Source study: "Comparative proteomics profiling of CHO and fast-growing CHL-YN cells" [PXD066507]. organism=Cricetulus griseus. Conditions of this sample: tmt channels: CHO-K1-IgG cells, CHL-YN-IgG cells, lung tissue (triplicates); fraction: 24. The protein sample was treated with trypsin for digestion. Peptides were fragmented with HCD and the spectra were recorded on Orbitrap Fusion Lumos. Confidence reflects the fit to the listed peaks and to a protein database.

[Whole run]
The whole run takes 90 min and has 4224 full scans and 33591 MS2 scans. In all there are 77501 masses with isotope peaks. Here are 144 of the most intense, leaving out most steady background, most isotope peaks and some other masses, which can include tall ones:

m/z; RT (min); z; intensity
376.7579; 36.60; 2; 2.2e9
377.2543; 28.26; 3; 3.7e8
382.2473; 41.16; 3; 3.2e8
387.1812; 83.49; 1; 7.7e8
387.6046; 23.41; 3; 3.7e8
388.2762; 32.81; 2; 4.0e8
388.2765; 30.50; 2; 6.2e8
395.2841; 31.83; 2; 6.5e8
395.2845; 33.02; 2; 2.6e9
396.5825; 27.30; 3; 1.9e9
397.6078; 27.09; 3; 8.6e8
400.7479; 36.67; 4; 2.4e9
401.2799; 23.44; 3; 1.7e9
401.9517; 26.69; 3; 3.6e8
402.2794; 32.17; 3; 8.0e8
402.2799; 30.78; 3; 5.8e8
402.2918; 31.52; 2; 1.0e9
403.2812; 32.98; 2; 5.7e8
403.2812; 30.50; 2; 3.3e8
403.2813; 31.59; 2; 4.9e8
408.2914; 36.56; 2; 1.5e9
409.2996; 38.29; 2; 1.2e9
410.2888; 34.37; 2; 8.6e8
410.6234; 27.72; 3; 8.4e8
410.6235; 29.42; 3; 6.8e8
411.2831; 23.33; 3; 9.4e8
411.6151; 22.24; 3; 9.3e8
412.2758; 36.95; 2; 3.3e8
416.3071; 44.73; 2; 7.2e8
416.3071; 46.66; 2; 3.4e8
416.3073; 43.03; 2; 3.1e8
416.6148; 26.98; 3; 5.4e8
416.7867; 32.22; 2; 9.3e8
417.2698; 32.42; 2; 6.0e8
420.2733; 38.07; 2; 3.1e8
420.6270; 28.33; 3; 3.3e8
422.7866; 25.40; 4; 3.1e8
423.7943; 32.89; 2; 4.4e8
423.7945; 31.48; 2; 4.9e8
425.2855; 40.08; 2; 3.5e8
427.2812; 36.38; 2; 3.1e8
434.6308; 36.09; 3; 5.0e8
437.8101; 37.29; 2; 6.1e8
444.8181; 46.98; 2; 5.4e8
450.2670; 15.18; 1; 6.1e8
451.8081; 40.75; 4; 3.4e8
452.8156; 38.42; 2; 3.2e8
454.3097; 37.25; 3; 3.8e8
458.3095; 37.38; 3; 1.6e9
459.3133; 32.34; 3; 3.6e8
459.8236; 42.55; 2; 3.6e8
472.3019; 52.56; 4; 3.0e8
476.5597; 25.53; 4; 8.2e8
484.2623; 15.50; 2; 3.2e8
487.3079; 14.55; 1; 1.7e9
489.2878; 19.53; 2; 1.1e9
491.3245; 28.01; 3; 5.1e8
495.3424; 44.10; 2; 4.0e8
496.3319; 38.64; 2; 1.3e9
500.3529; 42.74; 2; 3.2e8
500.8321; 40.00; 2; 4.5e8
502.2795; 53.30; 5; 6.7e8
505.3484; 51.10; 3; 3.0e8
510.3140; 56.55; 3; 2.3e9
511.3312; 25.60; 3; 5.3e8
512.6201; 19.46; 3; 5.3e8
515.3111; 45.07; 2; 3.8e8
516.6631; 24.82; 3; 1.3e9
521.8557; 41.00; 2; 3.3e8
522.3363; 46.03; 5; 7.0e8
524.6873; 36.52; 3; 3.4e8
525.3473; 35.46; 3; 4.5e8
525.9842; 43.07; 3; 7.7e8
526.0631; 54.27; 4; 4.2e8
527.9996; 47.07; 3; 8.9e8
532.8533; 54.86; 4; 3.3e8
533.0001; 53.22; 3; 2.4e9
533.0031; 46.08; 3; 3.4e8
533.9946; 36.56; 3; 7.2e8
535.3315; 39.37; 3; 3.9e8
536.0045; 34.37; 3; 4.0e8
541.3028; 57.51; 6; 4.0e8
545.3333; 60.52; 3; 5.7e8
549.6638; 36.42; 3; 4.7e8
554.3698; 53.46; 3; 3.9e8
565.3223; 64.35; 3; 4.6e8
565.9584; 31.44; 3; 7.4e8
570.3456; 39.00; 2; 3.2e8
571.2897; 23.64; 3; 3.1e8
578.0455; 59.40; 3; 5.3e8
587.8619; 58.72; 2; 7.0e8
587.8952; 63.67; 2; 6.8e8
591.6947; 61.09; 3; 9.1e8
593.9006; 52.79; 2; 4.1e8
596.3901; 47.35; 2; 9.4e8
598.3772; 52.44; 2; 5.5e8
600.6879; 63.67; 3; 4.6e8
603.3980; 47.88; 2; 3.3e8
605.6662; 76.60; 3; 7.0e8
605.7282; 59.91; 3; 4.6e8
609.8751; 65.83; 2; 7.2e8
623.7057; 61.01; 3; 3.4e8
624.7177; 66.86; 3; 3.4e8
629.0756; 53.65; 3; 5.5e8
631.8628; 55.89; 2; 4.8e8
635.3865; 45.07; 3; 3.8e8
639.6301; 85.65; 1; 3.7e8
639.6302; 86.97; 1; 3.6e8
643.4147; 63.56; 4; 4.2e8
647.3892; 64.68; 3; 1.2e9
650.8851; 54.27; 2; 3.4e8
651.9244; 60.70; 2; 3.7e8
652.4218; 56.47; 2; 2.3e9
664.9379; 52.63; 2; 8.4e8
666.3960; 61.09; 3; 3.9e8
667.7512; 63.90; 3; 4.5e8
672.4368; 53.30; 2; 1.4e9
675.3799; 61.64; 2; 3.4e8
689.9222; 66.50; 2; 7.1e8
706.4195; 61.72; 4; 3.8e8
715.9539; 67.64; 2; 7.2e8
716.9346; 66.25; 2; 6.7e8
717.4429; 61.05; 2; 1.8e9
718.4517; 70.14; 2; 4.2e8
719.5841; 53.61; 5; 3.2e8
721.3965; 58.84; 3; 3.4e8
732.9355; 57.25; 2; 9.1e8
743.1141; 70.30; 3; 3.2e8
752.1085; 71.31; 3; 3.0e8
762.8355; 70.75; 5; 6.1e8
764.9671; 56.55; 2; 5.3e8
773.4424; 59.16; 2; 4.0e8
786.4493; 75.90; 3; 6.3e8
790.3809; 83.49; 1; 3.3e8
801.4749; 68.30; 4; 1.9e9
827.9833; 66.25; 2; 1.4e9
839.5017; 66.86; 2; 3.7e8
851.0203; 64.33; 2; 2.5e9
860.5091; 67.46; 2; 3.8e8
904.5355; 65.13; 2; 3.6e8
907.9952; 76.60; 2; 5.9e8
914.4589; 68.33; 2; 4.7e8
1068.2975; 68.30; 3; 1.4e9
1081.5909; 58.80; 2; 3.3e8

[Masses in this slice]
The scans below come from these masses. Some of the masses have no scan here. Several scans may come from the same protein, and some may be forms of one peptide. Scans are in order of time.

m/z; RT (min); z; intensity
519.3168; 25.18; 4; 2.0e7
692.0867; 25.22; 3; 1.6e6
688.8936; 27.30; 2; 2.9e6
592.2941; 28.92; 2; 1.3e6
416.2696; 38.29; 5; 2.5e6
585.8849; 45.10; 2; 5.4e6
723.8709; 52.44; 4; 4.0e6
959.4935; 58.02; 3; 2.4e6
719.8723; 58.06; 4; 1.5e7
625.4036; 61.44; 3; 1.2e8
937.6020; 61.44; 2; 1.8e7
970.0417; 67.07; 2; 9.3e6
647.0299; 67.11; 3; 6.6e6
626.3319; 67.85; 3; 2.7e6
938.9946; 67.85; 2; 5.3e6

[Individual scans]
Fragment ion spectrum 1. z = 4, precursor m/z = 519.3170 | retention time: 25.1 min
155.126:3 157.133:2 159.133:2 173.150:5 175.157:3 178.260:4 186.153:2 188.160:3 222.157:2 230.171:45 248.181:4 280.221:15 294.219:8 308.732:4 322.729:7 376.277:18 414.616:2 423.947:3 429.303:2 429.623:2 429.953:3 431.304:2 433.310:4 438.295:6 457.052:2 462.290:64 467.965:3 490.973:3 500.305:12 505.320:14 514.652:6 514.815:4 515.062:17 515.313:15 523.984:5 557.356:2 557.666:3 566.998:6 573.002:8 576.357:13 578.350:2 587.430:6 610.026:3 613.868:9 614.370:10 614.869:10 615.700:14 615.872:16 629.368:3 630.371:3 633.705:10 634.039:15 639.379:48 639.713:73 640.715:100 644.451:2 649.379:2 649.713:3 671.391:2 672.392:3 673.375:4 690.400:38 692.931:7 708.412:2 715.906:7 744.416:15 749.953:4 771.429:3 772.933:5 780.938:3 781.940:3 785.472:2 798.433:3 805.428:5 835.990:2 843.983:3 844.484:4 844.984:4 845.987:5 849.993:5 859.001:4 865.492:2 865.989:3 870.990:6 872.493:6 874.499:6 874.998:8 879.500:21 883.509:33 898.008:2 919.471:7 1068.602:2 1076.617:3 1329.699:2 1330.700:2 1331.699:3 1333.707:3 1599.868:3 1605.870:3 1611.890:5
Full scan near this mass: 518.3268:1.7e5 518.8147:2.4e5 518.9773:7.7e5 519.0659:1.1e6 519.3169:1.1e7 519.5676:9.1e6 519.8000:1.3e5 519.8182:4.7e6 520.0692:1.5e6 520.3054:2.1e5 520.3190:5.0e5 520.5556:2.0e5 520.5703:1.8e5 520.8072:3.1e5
Peptide call: [+229.1629]-K[+229.1629]GPGK[+229.1629]NDNAEK[+229.1629]
Reliability: 99%
From: Ran-specific GTPase-activating protein (H671_4g12087, A0A061I7C8)
Peak labels: b7(3+) (462.29) | tag ion (230.17) | y4 (690.40) | y1 (376.28) | precursor-17(4+) (515.06) | precursor-17(4+) 13C (515.31) | y10(2+) (744.42) | y2 (505.32) | y3 (576.36) | b8(3+) (500.31) | b1(2+) (294.22) | b7(2+) (692.93) | y9(2+) (715.91) | y6 (919.47) | b2(2+) (322.73) | b1 (587.43) | b10(3+) (567.00) | y5 (805.43) | b10(2+) (849.99) | b9(3+) (523.98) | b8(2+) (749.95) | y4-17 (673.38) | precursor-18(4+) (514.82) | y4-18 (672.39) | b6(3+) (423.95) | b2 (644.45) | b9(2+) (785.47)

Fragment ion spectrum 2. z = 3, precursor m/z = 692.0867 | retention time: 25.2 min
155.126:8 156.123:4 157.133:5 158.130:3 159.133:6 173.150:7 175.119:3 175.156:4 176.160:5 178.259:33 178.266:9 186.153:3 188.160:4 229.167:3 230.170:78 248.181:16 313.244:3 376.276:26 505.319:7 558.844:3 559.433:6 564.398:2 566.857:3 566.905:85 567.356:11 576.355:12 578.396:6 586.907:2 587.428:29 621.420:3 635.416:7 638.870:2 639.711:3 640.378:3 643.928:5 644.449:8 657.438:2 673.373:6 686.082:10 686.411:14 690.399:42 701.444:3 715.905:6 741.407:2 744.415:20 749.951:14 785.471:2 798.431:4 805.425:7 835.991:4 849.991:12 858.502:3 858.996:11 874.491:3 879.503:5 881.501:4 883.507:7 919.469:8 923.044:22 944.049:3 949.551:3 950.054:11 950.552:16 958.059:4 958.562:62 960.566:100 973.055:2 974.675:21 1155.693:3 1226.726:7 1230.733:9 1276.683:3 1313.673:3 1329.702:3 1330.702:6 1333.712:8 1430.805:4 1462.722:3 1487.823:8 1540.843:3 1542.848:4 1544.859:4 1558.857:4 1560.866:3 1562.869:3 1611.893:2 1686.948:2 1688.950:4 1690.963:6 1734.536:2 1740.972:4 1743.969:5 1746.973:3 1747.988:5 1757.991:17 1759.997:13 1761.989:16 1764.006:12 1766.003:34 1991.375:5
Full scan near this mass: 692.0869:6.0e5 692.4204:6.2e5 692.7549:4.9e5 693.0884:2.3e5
The same neutral mass as scan 1, at another charge and at about the same time. Shared peaks include scan 1's y1, y2, y3, y4, y5, y6, y9(2+) and y10(2+).
Peptide call: [+229.1629]-K[+229.1629]GPGK[+229.1629]NDNAEK[+229.1629]
Reliability: 99%
From: Ran-specific GTPase-activating protein (H671_4g12087, A0A061I7C8)
Peak labels: tag ion (230.17) | y4 (690.40) | b1 (587.43) | y1 (376.28) | y10(2+) (744.42) | b8(2+) (749.95) | precursor-17(3+) (686.41) | b10(2+) (849.99) | y3 (576.36) | precursor-18(3+) (686.08) | y10 (1487.82) | y6 (919.47) | b2 (644.45) | y5 (805.43) | b6(2+) (635.42) | y2 (505.32) | y9(2+) (715.91) | a1 (559.43) | y4-17 (673.37) | b5(2+) (578.40) | y9 (1430.81) | y7(2+) (638.87) | b9(2+) (785.47) | internal PGK[+229.1629]ND (741.41)

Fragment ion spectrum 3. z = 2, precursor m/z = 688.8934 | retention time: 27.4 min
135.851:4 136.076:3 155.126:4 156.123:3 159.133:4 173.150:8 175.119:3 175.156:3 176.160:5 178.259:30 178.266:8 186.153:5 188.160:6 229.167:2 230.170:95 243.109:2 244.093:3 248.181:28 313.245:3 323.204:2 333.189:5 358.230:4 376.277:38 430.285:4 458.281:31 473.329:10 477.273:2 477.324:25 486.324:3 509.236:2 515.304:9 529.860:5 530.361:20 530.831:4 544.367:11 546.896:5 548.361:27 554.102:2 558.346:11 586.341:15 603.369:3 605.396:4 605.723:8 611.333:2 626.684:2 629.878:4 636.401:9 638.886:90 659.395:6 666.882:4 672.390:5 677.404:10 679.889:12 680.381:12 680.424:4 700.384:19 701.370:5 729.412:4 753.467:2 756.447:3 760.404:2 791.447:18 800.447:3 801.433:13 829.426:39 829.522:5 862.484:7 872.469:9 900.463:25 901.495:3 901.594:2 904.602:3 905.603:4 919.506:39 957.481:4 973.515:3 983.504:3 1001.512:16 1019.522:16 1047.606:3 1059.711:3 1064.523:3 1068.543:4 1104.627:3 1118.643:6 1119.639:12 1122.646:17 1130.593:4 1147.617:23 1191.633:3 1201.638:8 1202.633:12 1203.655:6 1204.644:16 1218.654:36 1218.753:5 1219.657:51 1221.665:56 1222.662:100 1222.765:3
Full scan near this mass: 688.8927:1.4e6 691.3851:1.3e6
Peptide call: [+229.1629]-K[+100.0160]GANEATK[+229.1629]
Reliability: 90%
From: NHP2-like protein 1 (LOC100772188, A0A8C2MLV1)
Peak labels: tag ion (230.17) | b5 (829.43) | y7 (919.51) | y1 (376.28) | b1 (458.28) | y3 (548.36) | y2 (477.32) | b6 (900.46) | b4 (700.38) | y5 (791.45) | b7 (1001.51) | b3 (586.34) | a5 (801.43) | precursor-17(2+) (680.38) | precursor-18(2+) (679.89) | a3 (558.35) | y4 (677.40) | b2 (515.30) | a6 (872.47) | y6 (862.48) | y4-18 (659.40) | a4 (672.39) | a1 (430.29) | a7 (973.52) | b7-18 (983.50) | y7-18 (901.50) | internal GAN (243.11)

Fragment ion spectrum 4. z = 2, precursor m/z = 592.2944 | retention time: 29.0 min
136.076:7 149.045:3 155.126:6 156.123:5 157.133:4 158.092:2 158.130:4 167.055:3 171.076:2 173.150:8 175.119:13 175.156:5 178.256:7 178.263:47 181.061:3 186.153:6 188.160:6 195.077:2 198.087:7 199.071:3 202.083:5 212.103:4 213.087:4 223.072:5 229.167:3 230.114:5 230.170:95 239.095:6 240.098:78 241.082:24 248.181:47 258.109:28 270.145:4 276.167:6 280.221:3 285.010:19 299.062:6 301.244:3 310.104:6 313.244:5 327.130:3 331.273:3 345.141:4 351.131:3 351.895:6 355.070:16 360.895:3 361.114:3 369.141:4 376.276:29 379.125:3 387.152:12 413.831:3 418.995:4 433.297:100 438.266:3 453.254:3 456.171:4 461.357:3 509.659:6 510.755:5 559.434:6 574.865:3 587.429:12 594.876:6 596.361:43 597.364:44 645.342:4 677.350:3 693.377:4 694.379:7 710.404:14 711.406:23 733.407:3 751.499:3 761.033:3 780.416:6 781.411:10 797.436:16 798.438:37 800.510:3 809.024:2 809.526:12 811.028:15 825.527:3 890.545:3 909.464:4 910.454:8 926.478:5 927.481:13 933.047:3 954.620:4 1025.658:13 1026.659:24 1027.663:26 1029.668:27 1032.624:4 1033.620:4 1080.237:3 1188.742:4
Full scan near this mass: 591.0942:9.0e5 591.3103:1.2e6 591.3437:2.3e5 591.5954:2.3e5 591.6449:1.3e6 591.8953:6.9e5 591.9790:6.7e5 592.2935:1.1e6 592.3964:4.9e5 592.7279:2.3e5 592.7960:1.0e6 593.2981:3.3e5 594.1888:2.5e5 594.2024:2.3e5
Peptide call: [+42.0106]-SQESNYGK[+229.1629]
Reliability: 99%
From: Tyrosyl-DNA phosphodiesterase 1 (Tdp1, G3HBG4)
Peak labels: y2 (433.30) | tag ion (230.17) | b2-18 (240.10) | y3 (596.36) | y1 (376.28) | b2 (258.11) | b2-17 (241.08) | y5 (797.44) | y4 (710.40) | b3 (387.15) | Y immonium (136.08) | y5-17 (780.42) | a2 (230.11) | y6 (926.48) | b4-18 (456.17) | b3-18 (369.14) | y4-17 (693.38) | internal QES (345.14) | internal QES-18 (327.13)

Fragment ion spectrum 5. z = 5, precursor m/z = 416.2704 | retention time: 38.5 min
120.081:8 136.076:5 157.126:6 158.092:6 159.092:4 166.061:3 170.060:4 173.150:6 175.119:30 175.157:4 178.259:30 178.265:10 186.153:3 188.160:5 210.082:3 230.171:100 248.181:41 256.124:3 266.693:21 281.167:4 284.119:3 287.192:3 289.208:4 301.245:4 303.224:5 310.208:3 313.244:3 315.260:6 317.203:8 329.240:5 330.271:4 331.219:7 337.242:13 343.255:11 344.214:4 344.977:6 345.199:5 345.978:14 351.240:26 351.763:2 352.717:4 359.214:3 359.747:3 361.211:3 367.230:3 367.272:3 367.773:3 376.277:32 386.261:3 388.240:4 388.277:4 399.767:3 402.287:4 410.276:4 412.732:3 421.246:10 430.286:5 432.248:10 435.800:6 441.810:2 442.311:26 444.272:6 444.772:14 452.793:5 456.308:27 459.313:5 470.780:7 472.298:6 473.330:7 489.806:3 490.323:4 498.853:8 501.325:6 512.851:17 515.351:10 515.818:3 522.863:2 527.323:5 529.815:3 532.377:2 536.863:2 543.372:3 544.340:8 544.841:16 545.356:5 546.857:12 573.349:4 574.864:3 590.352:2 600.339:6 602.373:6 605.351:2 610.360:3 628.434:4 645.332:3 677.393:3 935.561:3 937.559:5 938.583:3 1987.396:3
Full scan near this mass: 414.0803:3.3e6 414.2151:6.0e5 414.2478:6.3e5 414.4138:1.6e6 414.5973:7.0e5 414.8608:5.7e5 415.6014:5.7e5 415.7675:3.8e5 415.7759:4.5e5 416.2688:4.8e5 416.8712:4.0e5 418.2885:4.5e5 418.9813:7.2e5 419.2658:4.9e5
Peptide call: [+229.1629]-NK[+229.1629]PILIVHGDK[+229.1629]R
Reliability: 99%
From: Tyrosyl-DNA phosphodiesterase 1 (Tdp1, G3HBG4)
Peak labels: tag ion (230.17) | y1 (175.12) | b4(2+) (456.31) | b2(2+) (351.24) | y2(2+) (266.69) | b5(2+) (512.85) | y2-17 (515.35) | y5(2+) (421.25) | y6(2+) (470.78) | y1-17 (158.09) | y7(2+) (527.32) | y5(3+) (281.17) | b1 (344.21) | y4(2+) (352.72) | y5-17(2+) (412.73) | y8-18(2+) (574.86) | b3(2+) (399.77) | y2 (532.38)

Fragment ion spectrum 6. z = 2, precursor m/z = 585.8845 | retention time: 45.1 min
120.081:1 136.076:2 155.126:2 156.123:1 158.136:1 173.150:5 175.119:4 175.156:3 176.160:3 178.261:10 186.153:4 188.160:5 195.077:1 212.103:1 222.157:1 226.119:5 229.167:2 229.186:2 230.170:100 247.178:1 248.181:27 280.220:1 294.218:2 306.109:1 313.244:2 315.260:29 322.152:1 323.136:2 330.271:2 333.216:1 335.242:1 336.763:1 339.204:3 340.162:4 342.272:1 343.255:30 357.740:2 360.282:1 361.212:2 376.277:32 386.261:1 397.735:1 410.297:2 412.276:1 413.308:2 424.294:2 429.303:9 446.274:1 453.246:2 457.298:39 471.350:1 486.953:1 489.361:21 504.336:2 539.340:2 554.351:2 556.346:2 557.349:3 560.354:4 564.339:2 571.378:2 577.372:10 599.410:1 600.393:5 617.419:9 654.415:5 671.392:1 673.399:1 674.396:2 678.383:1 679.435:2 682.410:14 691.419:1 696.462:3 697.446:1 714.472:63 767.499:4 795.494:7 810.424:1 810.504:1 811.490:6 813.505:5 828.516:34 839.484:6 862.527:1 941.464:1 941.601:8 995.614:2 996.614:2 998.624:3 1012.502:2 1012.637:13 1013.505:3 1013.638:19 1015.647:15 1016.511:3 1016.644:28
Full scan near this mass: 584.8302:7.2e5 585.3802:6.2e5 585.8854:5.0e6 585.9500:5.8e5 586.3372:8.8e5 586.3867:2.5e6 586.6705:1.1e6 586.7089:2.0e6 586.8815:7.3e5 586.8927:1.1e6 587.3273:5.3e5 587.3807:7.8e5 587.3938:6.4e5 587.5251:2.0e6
Peptide call: unassigned

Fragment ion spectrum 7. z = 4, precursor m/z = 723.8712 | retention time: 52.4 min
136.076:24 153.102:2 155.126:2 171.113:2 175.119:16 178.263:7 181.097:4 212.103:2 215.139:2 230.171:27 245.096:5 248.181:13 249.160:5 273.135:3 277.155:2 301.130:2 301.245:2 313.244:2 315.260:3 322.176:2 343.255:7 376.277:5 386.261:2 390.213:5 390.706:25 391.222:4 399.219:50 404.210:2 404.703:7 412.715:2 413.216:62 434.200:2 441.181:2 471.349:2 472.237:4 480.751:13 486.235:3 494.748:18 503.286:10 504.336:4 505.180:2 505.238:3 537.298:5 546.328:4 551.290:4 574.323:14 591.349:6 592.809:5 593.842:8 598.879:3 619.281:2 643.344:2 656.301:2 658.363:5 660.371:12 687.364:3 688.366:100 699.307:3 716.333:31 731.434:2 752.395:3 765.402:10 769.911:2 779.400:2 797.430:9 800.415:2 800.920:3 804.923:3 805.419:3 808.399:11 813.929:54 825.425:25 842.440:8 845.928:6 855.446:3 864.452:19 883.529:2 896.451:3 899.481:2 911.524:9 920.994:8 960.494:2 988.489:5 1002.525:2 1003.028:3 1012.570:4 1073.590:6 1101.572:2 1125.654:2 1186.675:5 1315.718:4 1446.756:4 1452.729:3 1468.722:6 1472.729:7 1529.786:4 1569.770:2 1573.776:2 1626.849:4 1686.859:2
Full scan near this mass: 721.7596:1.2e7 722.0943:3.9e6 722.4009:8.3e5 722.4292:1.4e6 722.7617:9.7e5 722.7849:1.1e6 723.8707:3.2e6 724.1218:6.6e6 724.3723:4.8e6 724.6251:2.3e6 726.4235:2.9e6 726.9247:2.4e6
Peptide call: [+229.1629]-IC[+57.0215]ANHYITPM[+15.9949]MELK[+229.1629]PNAGSDR
Reliability: 90%
Close rivals: [+229.1629]-IC[+57.0215]ANHYITPMM[+15.9949]ELK[+229.1629]PNAGSDR, probability 5%
From: Ran-specific GTPase-activating protein (H671_4g12087, A0A061I7C8)
Peak labels (first sequence): b4 (688.37) | b5(2+) (413.22) | y13-64(2+) (813.93) | y7 (716.33) | tag ion (230.17) | b5 (825.43) | Y immonium (136.08) | y14-64(2+) (864.45) | b6(2+) (494.75) | y1 (175.12) | b3 (574.32) | a4 (660.37) | b5-17 (808.40) | b2 (503.29) | a5 (797.43) | y9(2+) (593.84) | b5-17(2+) (404.70) | b1 (343.26) | y13(2+) (845.93) | y8 (1073.59) | internal YI-28 (249.16) | y10(2+) (658.36) | y9 (1186.68) | y8(2+) (537.30) | b6 (988.49) | internal PM[+15.9949] (245.10) | b8-18(2+) (592.81) | y13-64 (1626.85) | y11 (1446.76) | a3 (546.33) | b7(2+) (551.29) | y10 (1315.72) | y7-17 (699.31) | b6-17(2+) (486.24) | y14(2+) (896.45) | y5 (505.24) | a1 (315.26) | internal HY-28 (273.14) | internal YI (277.16) | internal MELK[+229.1629] (731.43) | internal HY (301.13) | a6 (960.49) | y4 (434.20) | b7 (1101.57) | b5-18(2+) (404.21) | internal IT (215.14) | internal PN (212.10) | internal LK[+229.1629] (471.35) | y6 (619.28) | internal PM[+15.9949]ME (505.18)

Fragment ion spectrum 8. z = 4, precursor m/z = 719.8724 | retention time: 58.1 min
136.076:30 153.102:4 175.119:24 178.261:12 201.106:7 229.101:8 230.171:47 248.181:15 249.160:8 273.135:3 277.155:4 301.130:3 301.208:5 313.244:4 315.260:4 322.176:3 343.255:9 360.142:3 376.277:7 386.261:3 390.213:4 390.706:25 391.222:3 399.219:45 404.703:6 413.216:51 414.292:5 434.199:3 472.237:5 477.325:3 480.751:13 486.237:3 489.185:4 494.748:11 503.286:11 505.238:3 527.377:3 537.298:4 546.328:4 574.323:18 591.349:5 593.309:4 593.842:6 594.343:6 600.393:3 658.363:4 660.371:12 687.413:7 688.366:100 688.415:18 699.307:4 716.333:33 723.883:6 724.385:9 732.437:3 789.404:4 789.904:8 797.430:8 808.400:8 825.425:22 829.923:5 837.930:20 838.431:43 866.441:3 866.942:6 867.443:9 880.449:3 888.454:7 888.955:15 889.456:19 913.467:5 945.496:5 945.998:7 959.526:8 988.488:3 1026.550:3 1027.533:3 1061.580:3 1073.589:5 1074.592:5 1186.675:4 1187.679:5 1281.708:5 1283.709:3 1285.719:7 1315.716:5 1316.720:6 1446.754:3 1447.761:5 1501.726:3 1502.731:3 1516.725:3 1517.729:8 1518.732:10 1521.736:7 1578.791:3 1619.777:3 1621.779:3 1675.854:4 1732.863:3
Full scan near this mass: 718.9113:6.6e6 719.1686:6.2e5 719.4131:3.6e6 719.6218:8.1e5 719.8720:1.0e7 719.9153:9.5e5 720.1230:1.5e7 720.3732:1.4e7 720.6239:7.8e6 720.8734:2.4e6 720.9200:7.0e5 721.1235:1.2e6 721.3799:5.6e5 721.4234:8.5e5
Compared with scan 7, this peptide measures about 16.00 Da lighter. The peaks in common include that scan's y7, y8, y8(2+), y9, y9(2+), y10, y10(2+) and y11. Shifted by that mass, divided by the ion's charge: scan 7's y13(2+) to 837.93, y14(2+) to 888.45.
Peptide call: [+229.1629]-IC[+57.0215]ANHYITPMMELK[+229.1629]PNAGSDR
Reliability: 99%
From: Ran-specific GTPase-activating protein (H671_4g12087, A0A061I7C8)
Peak labels: b4 (688.37) | b5(2+) (413.22) | tag ion (230.17) | y7 (716.33) | Y immonium (136.08) | y1 (175.12) | b5 (825.43) | y13(2+) (837.93) | y14(2+) 13C2 (889.46) | b3 (574.32) | y14(2+) 13C (888.96) | a4 (660.37) | b6(2+) (494.75) | b2 (503.29) | b1 (343.26) | y11(2+) 13C (724.39) | internal PM (229.10) | a5 (797.43) | b5-17 (808.40) | internal PMMELK[+229.1629] (959.53) | internal YI-28 (249.16) | y14(2+) (888.45) | internal PM-28 (201.11) | b5-17(2+) (404.70) | y9(2+) 13C (594.34) | y9(2+) (593.84) | y11(2+) (723.88) | y10 13C (1316.72) | y8 13C (1074.59) | y9 13C (1187.68) | y8 (1073.59) | y10 (1315.72) | y11 13C (1447.76) | a3 (546.33) | a1 (315.26) | y9 (1186.68) | y12(2+) (789.40) | y8(2+) (537.30) | y10(2+) (658.36) | y7-17 (699.31) | internal YI (277.16) | internal PMME (489.19) | internal ELK[+229.1629] (600.39) | internal HY-28 (273.14) | b6-17(2+) (486.24) | y4 (434.20) | b6 (988.49) | y5 (505.24) | y11 (1446.75) | internal HY (301.13) | internal PMM (360.14)

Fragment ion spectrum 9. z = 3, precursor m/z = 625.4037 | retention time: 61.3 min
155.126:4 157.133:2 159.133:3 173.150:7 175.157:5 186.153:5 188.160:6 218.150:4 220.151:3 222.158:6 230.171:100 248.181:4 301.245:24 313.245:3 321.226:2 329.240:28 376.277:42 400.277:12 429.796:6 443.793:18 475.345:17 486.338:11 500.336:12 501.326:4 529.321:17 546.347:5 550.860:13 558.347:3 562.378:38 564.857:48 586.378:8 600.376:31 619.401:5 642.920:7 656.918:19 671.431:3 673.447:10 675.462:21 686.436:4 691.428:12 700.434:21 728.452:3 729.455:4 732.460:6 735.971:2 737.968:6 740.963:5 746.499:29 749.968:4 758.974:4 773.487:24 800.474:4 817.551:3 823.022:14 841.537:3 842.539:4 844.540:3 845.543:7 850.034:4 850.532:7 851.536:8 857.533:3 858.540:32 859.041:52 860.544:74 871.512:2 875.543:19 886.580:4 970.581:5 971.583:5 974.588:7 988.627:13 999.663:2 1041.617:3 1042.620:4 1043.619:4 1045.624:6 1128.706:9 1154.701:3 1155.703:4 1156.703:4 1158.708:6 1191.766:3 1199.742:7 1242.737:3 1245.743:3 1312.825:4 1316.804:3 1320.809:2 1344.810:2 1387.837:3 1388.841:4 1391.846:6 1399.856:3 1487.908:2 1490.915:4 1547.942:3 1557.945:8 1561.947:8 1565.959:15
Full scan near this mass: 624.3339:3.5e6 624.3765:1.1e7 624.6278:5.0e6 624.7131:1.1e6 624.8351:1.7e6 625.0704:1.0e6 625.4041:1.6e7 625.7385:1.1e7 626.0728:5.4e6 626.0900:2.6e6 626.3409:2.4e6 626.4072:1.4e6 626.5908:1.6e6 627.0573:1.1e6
Peptide call: [+229.1629]-VAEK[+229.1629]LEALSVK[+229.1629]
Reliability: 99%
From: Ran-specific GTPase-activating protein (H671_4g12087, A0A061I7C8)
Peak labels: tag ion (230.17) | b6(2+) (564.86) | y1 (376.28) | y3 (562.38) | b7(2+) (600.38) | y5 (746.50) | b1 (329.24) | y10(2+) (773.49) | a1 (301.25) | y4 (675.46) | b9(2+) (700.43) | b8(2+) (656.92) | y6 (875.54) | b4(2+) (443.79) | b3 (529.32) | y2 (475.35) | y7 (988.63) | b2 (400.28) | b5(2+) (500.34) | b9-18(2+) (691.43) | y8(2+) (673.45) | b6 (1128.71) | b7 (1199.74) | y9(2+) (737.97) | b10-18(2+) (740.96) | precursor-18(3+) (619.40) | a3 (501.33) | b8 (1312.83) | b10(2+) (749.97) | b4 (886.58) | y9-17(2+) (729.46) | b9 (1399.86) | y6-18 (857.53) | internal AEK[+229.1629]L (671.43) | internal AEK[+229.1629] (558.35) | b5 (999.66)

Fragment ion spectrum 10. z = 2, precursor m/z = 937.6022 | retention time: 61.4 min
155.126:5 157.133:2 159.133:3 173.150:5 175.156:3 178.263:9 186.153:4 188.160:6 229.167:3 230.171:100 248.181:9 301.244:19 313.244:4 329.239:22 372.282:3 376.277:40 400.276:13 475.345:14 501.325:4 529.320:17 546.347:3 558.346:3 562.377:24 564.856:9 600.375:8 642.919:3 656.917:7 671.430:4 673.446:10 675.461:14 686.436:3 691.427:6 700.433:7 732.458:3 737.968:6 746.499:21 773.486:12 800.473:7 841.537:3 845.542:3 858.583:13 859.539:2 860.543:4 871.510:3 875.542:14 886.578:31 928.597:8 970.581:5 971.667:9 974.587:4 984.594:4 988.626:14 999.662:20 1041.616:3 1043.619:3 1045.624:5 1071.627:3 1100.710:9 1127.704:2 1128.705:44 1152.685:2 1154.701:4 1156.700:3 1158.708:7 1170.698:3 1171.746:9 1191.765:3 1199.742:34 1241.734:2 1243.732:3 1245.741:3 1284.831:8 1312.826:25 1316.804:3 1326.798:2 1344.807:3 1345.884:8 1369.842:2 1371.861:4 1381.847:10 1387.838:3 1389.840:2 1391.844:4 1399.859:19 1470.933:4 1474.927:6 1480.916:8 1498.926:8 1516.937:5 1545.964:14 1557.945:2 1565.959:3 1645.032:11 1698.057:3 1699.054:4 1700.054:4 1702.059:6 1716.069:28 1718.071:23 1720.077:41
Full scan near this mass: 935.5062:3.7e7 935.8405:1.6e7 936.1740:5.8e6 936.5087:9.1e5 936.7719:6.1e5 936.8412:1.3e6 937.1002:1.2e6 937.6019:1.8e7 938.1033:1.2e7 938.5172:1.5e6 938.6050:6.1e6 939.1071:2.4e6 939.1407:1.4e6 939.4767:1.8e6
The same neutral mass as scan 9, in a different charge state and at about the same time. Recurring here: that scan's y3, y4, y5, y6, y7, y8(2+), y9(2+) and y10(2+).
Peptide call: [+229.1629]-VAEK[+229.1629]LEALSVK[+229.1629]
Reliability: 99%
From: Ran-specific GTPase-activating protein (H671_4g12087, A0A061I7C8)
Peak labels: tag ion (230.17) | b6 (1128.71) | y1 (376.28) | b7 (1199.74) | b4 (886.58) | b8 (1312.83) | y3 (562.38) | b1 (329.24) | y5 (746.50) | b5 (999.66) | b9 (1399.86) | a1 (301.24) | b3 (529.32) | y7 (988.63) | y6 (875.54) | y10 (1545.96) | y4 (675.46) | y2 (475.35) | b2 (400.28) | a4 (858.58) | y10(2+) (773.49) | b9-18 (1381.85) | y8(2+) (673.45) | a5 (971.67) | a7 (1171.75) | a6 (1100.71) | b6(2+) (564.86) | b7(2+) (600.38) | y8 (1345.88) | b10 (1498.93) | precursor-18(2+) (928.60) | b10-18 (1480.92) | a8 (1284.83) | b9(2+) (700.43) | b8(2+) (656.92) | b9-18(2+) (691.43) | y9 (1474.93) | y9(2+) (737.97) | a9 (1371.86) | a10 (1470.93) | a3 (501.33) | internal AEK[+229.1629]L (671.43) | a2 (372.28) | internal AEK[+229.1629] (558.35)

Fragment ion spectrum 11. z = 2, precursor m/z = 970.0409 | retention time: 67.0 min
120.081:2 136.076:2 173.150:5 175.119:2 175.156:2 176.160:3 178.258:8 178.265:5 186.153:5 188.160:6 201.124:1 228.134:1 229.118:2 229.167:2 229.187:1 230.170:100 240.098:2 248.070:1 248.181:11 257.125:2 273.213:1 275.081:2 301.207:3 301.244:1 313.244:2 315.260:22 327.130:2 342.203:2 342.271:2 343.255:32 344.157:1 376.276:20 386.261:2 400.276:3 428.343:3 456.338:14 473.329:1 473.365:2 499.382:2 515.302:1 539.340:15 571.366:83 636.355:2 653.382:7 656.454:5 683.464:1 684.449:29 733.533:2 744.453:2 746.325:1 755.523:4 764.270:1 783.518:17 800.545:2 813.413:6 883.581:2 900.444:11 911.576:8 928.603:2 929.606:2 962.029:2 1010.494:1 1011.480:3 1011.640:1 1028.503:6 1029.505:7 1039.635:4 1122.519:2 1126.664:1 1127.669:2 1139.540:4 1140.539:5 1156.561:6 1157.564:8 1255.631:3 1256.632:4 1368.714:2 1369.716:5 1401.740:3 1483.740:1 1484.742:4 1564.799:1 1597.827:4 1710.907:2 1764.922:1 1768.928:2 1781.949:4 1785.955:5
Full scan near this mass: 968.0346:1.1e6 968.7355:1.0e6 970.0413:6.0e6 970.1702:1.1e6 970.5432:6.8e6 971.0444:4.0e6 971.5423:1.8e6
Peptide call: [+229.1629]-LLDLVQQSC[+57.0215]NYK[+229.1629]
Reliability: 99%
From: NHP2-like protein 1 (LOC100772188, A0A8C2MLV1)
Peak labels: tag ion (230.17) | b3 (571.37) | b1 (343.26) | b4 (684.45) | a1 (315.26) | y1 (376.28) | b5 (783.52) | y2 (539.34) | b2 (456.34) | y5 (900.44) | y7 13C (1157.56) | b6 (911.58) | y3 (653.38) | y6 13C (1029.51) | y4 (813.41) | y7 (1156.56) | y6 (1028.50) | a4 (656.45) | y7-17 13C (1140.54) | y7-17 (1139.54) | b7 (1039.64) | y8 13C (1256.63) | a5 (755.52) | y6-17 (1011.48) | a2 (428.34) | y8 (1255.63) | internal LDL (342.20) | internal LD (229.12) | y9 (1368.71) | a6 (883.58) | Y immonium (136.08) | y3-17 (636.36) | b8 13C (1127.67) | internal QQ (257.13) | internal C[+57.0215]N (275.08) | b8 (1126.66) | internal LD-28 (201.12) | y6-18 (1010.49) | internal VQ (228.13) | y10 (1483.74) | internal SC[+57.0215] (248.07) | internal QQS (344.16) | a7 (1011.64)

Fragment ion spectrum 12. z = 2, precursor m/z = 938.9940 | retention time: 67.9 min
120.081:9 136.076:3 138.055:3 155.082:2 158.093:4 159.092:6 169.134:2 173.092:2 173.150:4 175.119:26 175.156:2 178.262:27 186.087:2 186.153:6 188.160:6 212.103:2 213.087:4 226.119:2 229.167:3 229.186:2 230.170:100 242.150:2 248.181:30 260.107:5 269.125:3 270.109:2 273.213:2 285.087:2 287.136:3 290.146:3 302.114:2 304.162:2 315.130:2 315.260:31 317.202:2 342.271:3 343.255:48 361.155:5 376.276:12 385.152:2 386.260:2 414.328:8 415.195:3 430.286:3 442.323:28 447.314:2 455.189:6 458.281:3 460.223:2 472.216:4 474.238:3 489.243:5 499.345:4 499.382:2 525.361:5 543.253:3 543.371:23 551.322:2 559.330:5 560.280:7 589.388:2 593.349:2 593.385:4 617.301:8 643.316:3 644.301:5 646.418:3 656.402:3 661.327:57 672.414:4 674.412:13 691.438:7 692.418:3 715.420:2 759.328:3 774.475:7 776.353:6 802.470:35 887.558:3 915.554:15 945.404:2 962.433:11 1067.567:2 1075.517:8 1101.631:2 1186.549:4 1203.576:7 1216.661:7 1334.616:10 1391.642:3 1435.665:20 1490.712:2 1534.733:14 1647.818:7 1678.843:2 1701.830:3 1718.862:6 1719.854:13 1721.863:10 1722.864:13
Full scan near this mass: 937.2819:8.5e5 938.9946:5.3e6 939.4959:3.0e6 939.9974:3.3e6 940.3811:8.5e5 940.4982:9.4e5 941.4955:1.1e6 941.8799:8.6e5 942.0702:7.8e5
Peptide call: [+229.1629]-LVTMQIWDTAGQER
Reliability: 99%
From: Ras-related protein Rab-7a (Rab7a, G3HID1)
Peak labels: tag ion (230.17) | y6 (661.33) | b1 (343.26) | b5 (802.47) | a1 (315.26) | b2 (442.32) | y1 (175.12) | b3 (543.37) | y12 (1435.67) | b6 (915.55) | y13 (1534.73) | b4 (674.41) | y8 (962.43) | y11 (1334.62) | y9 (1075.52) | a2 (414.33) | a5 (774.48) | y10 (1203.58) | y5 (560.28) | b8 (1216.66) | y7 (776.35) | W immonium (159.09) | internal TMQ (361.16) | internal MQ (260.11) | b3-18 (525.36) | y4 (489.24) | y6-17 (644.30) | y1-17 (158.09) | y4-17 (472.22) | y10-17 (1186.55) | y2-17 (287.14) | a4 (646.42) | a6 (887.56) | y5-17 (543.25) | y7-17 (759.33) | internal TMQI (474.24) | y3-17 (415.20) | y6-18 (643.32) | b4-18 (656.40) | y8-17 (945.40) | internal WD (302.11) | internal GQE (315.13) | b7 (1101.63) | internal GQ (186.09) | y2 (304.16) | internal VTMQ (460.22) | internal TA (173.09) | internal TA-18 (155.08) | internal QI (242.15)

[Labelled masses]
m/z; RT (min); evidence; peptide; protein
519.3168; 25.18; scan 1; [+229.1629]-K[+229.1629]GPGK[+229.1629]NDNAEK[+229.1629]; Ran-specific GTPase-activating protein (A0A061I7C8)
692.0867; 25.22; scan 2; [+229.1629]-K[+229.1629]GPGK[+229.1629]NDNAEK[+229.1629]; Ran-specific GTPase-activating protein (A0A061I7C8)
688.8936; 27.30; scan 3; [+229.1629]-K[+100.0160]GANEATK[+229.1629]; NHP2-like protein 1 (A0A8C2MLV1)
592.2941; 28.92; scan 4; [+42.0106]-SQESNYGK[+229.1629]; Tdp1
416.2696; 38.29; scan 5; [+229.1629]-NK[+229.1629]PILIVHGDK[+229.1629]R; Tdp1
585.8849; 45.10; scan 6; not assigned; -
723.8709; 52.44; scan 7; [+229.1629]-IC[+57.0215]ANHYITPM[+15.9949]MELK[+229.1629]PNAGSDR (site uncertain); Ran-specific GTPase-activating protein (A0A061I7C8)
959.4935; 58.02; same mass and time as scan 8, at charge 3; [+229.1629]-IC[+57.0215]ANHYITPMMELK[+229.1629]PNAGSDR; Ran-specific GTPase-activating protein (A0A061I7C8)
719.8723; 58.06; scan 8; [+229.1629]-IC[+57.0215]ANHYITPMMELK[+229.1629]PNAGSDR; Ran-specific GTPase-activating protein (A0A061I7C8)
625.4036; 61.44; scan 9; [+229.1629]-VAEK[+229.1629]LEALSVK[+229.1629]; Ran-specific GTPase-activating protein (A0A061I7C8)
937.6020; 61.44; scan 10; [+229.1629]-VAEK[+229.1629]LEALSVK[+229.1629]; Ran-specific GTPase-activating protein (A0A061I7C8)
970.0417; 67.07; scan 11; [+229.1629]-LLDLVQQSC[+57.0215]NYK[+229.1629]; NHP2-like protein 1 (A0A8C2MLV1)
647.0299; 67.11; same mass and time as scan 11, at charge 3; [+229.1629]-LLDLVQQSC[+57.0215]NYK[+229.1629]; NHP2-like protein 1 (A0A8C2MLV1)
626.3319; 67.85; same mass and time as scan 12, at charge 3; [+229.1629]-LVTMQIWDTAGQER; Rab7a
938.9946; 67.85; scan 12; [+229.1629]-LVTMQIWDTAGQER; Rab7a

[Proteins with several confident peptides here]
- Scans 1, 2, 7, 8, 9 and 10: 3 peptides of Ran-specific GTPase-activating protein (H671_4g12087, A0A061I7C8). These scans cover residues 116-136 and 186-207 of its 221 residues.
- Scans 3 and 11: 2 peptides of NHP2-like protein 1 (LOC100772188, A0A8C2MLV1). These scans cover residues 23-34 and 38-45 of its 129 residues.
- Scans 4 and 5: 2 peptides of Tyrosyl-DNA phosphodiesterase 1 (Tdp1, G3HBG4). These scans cover residues 2-9 and 222-233 of its 609 residues.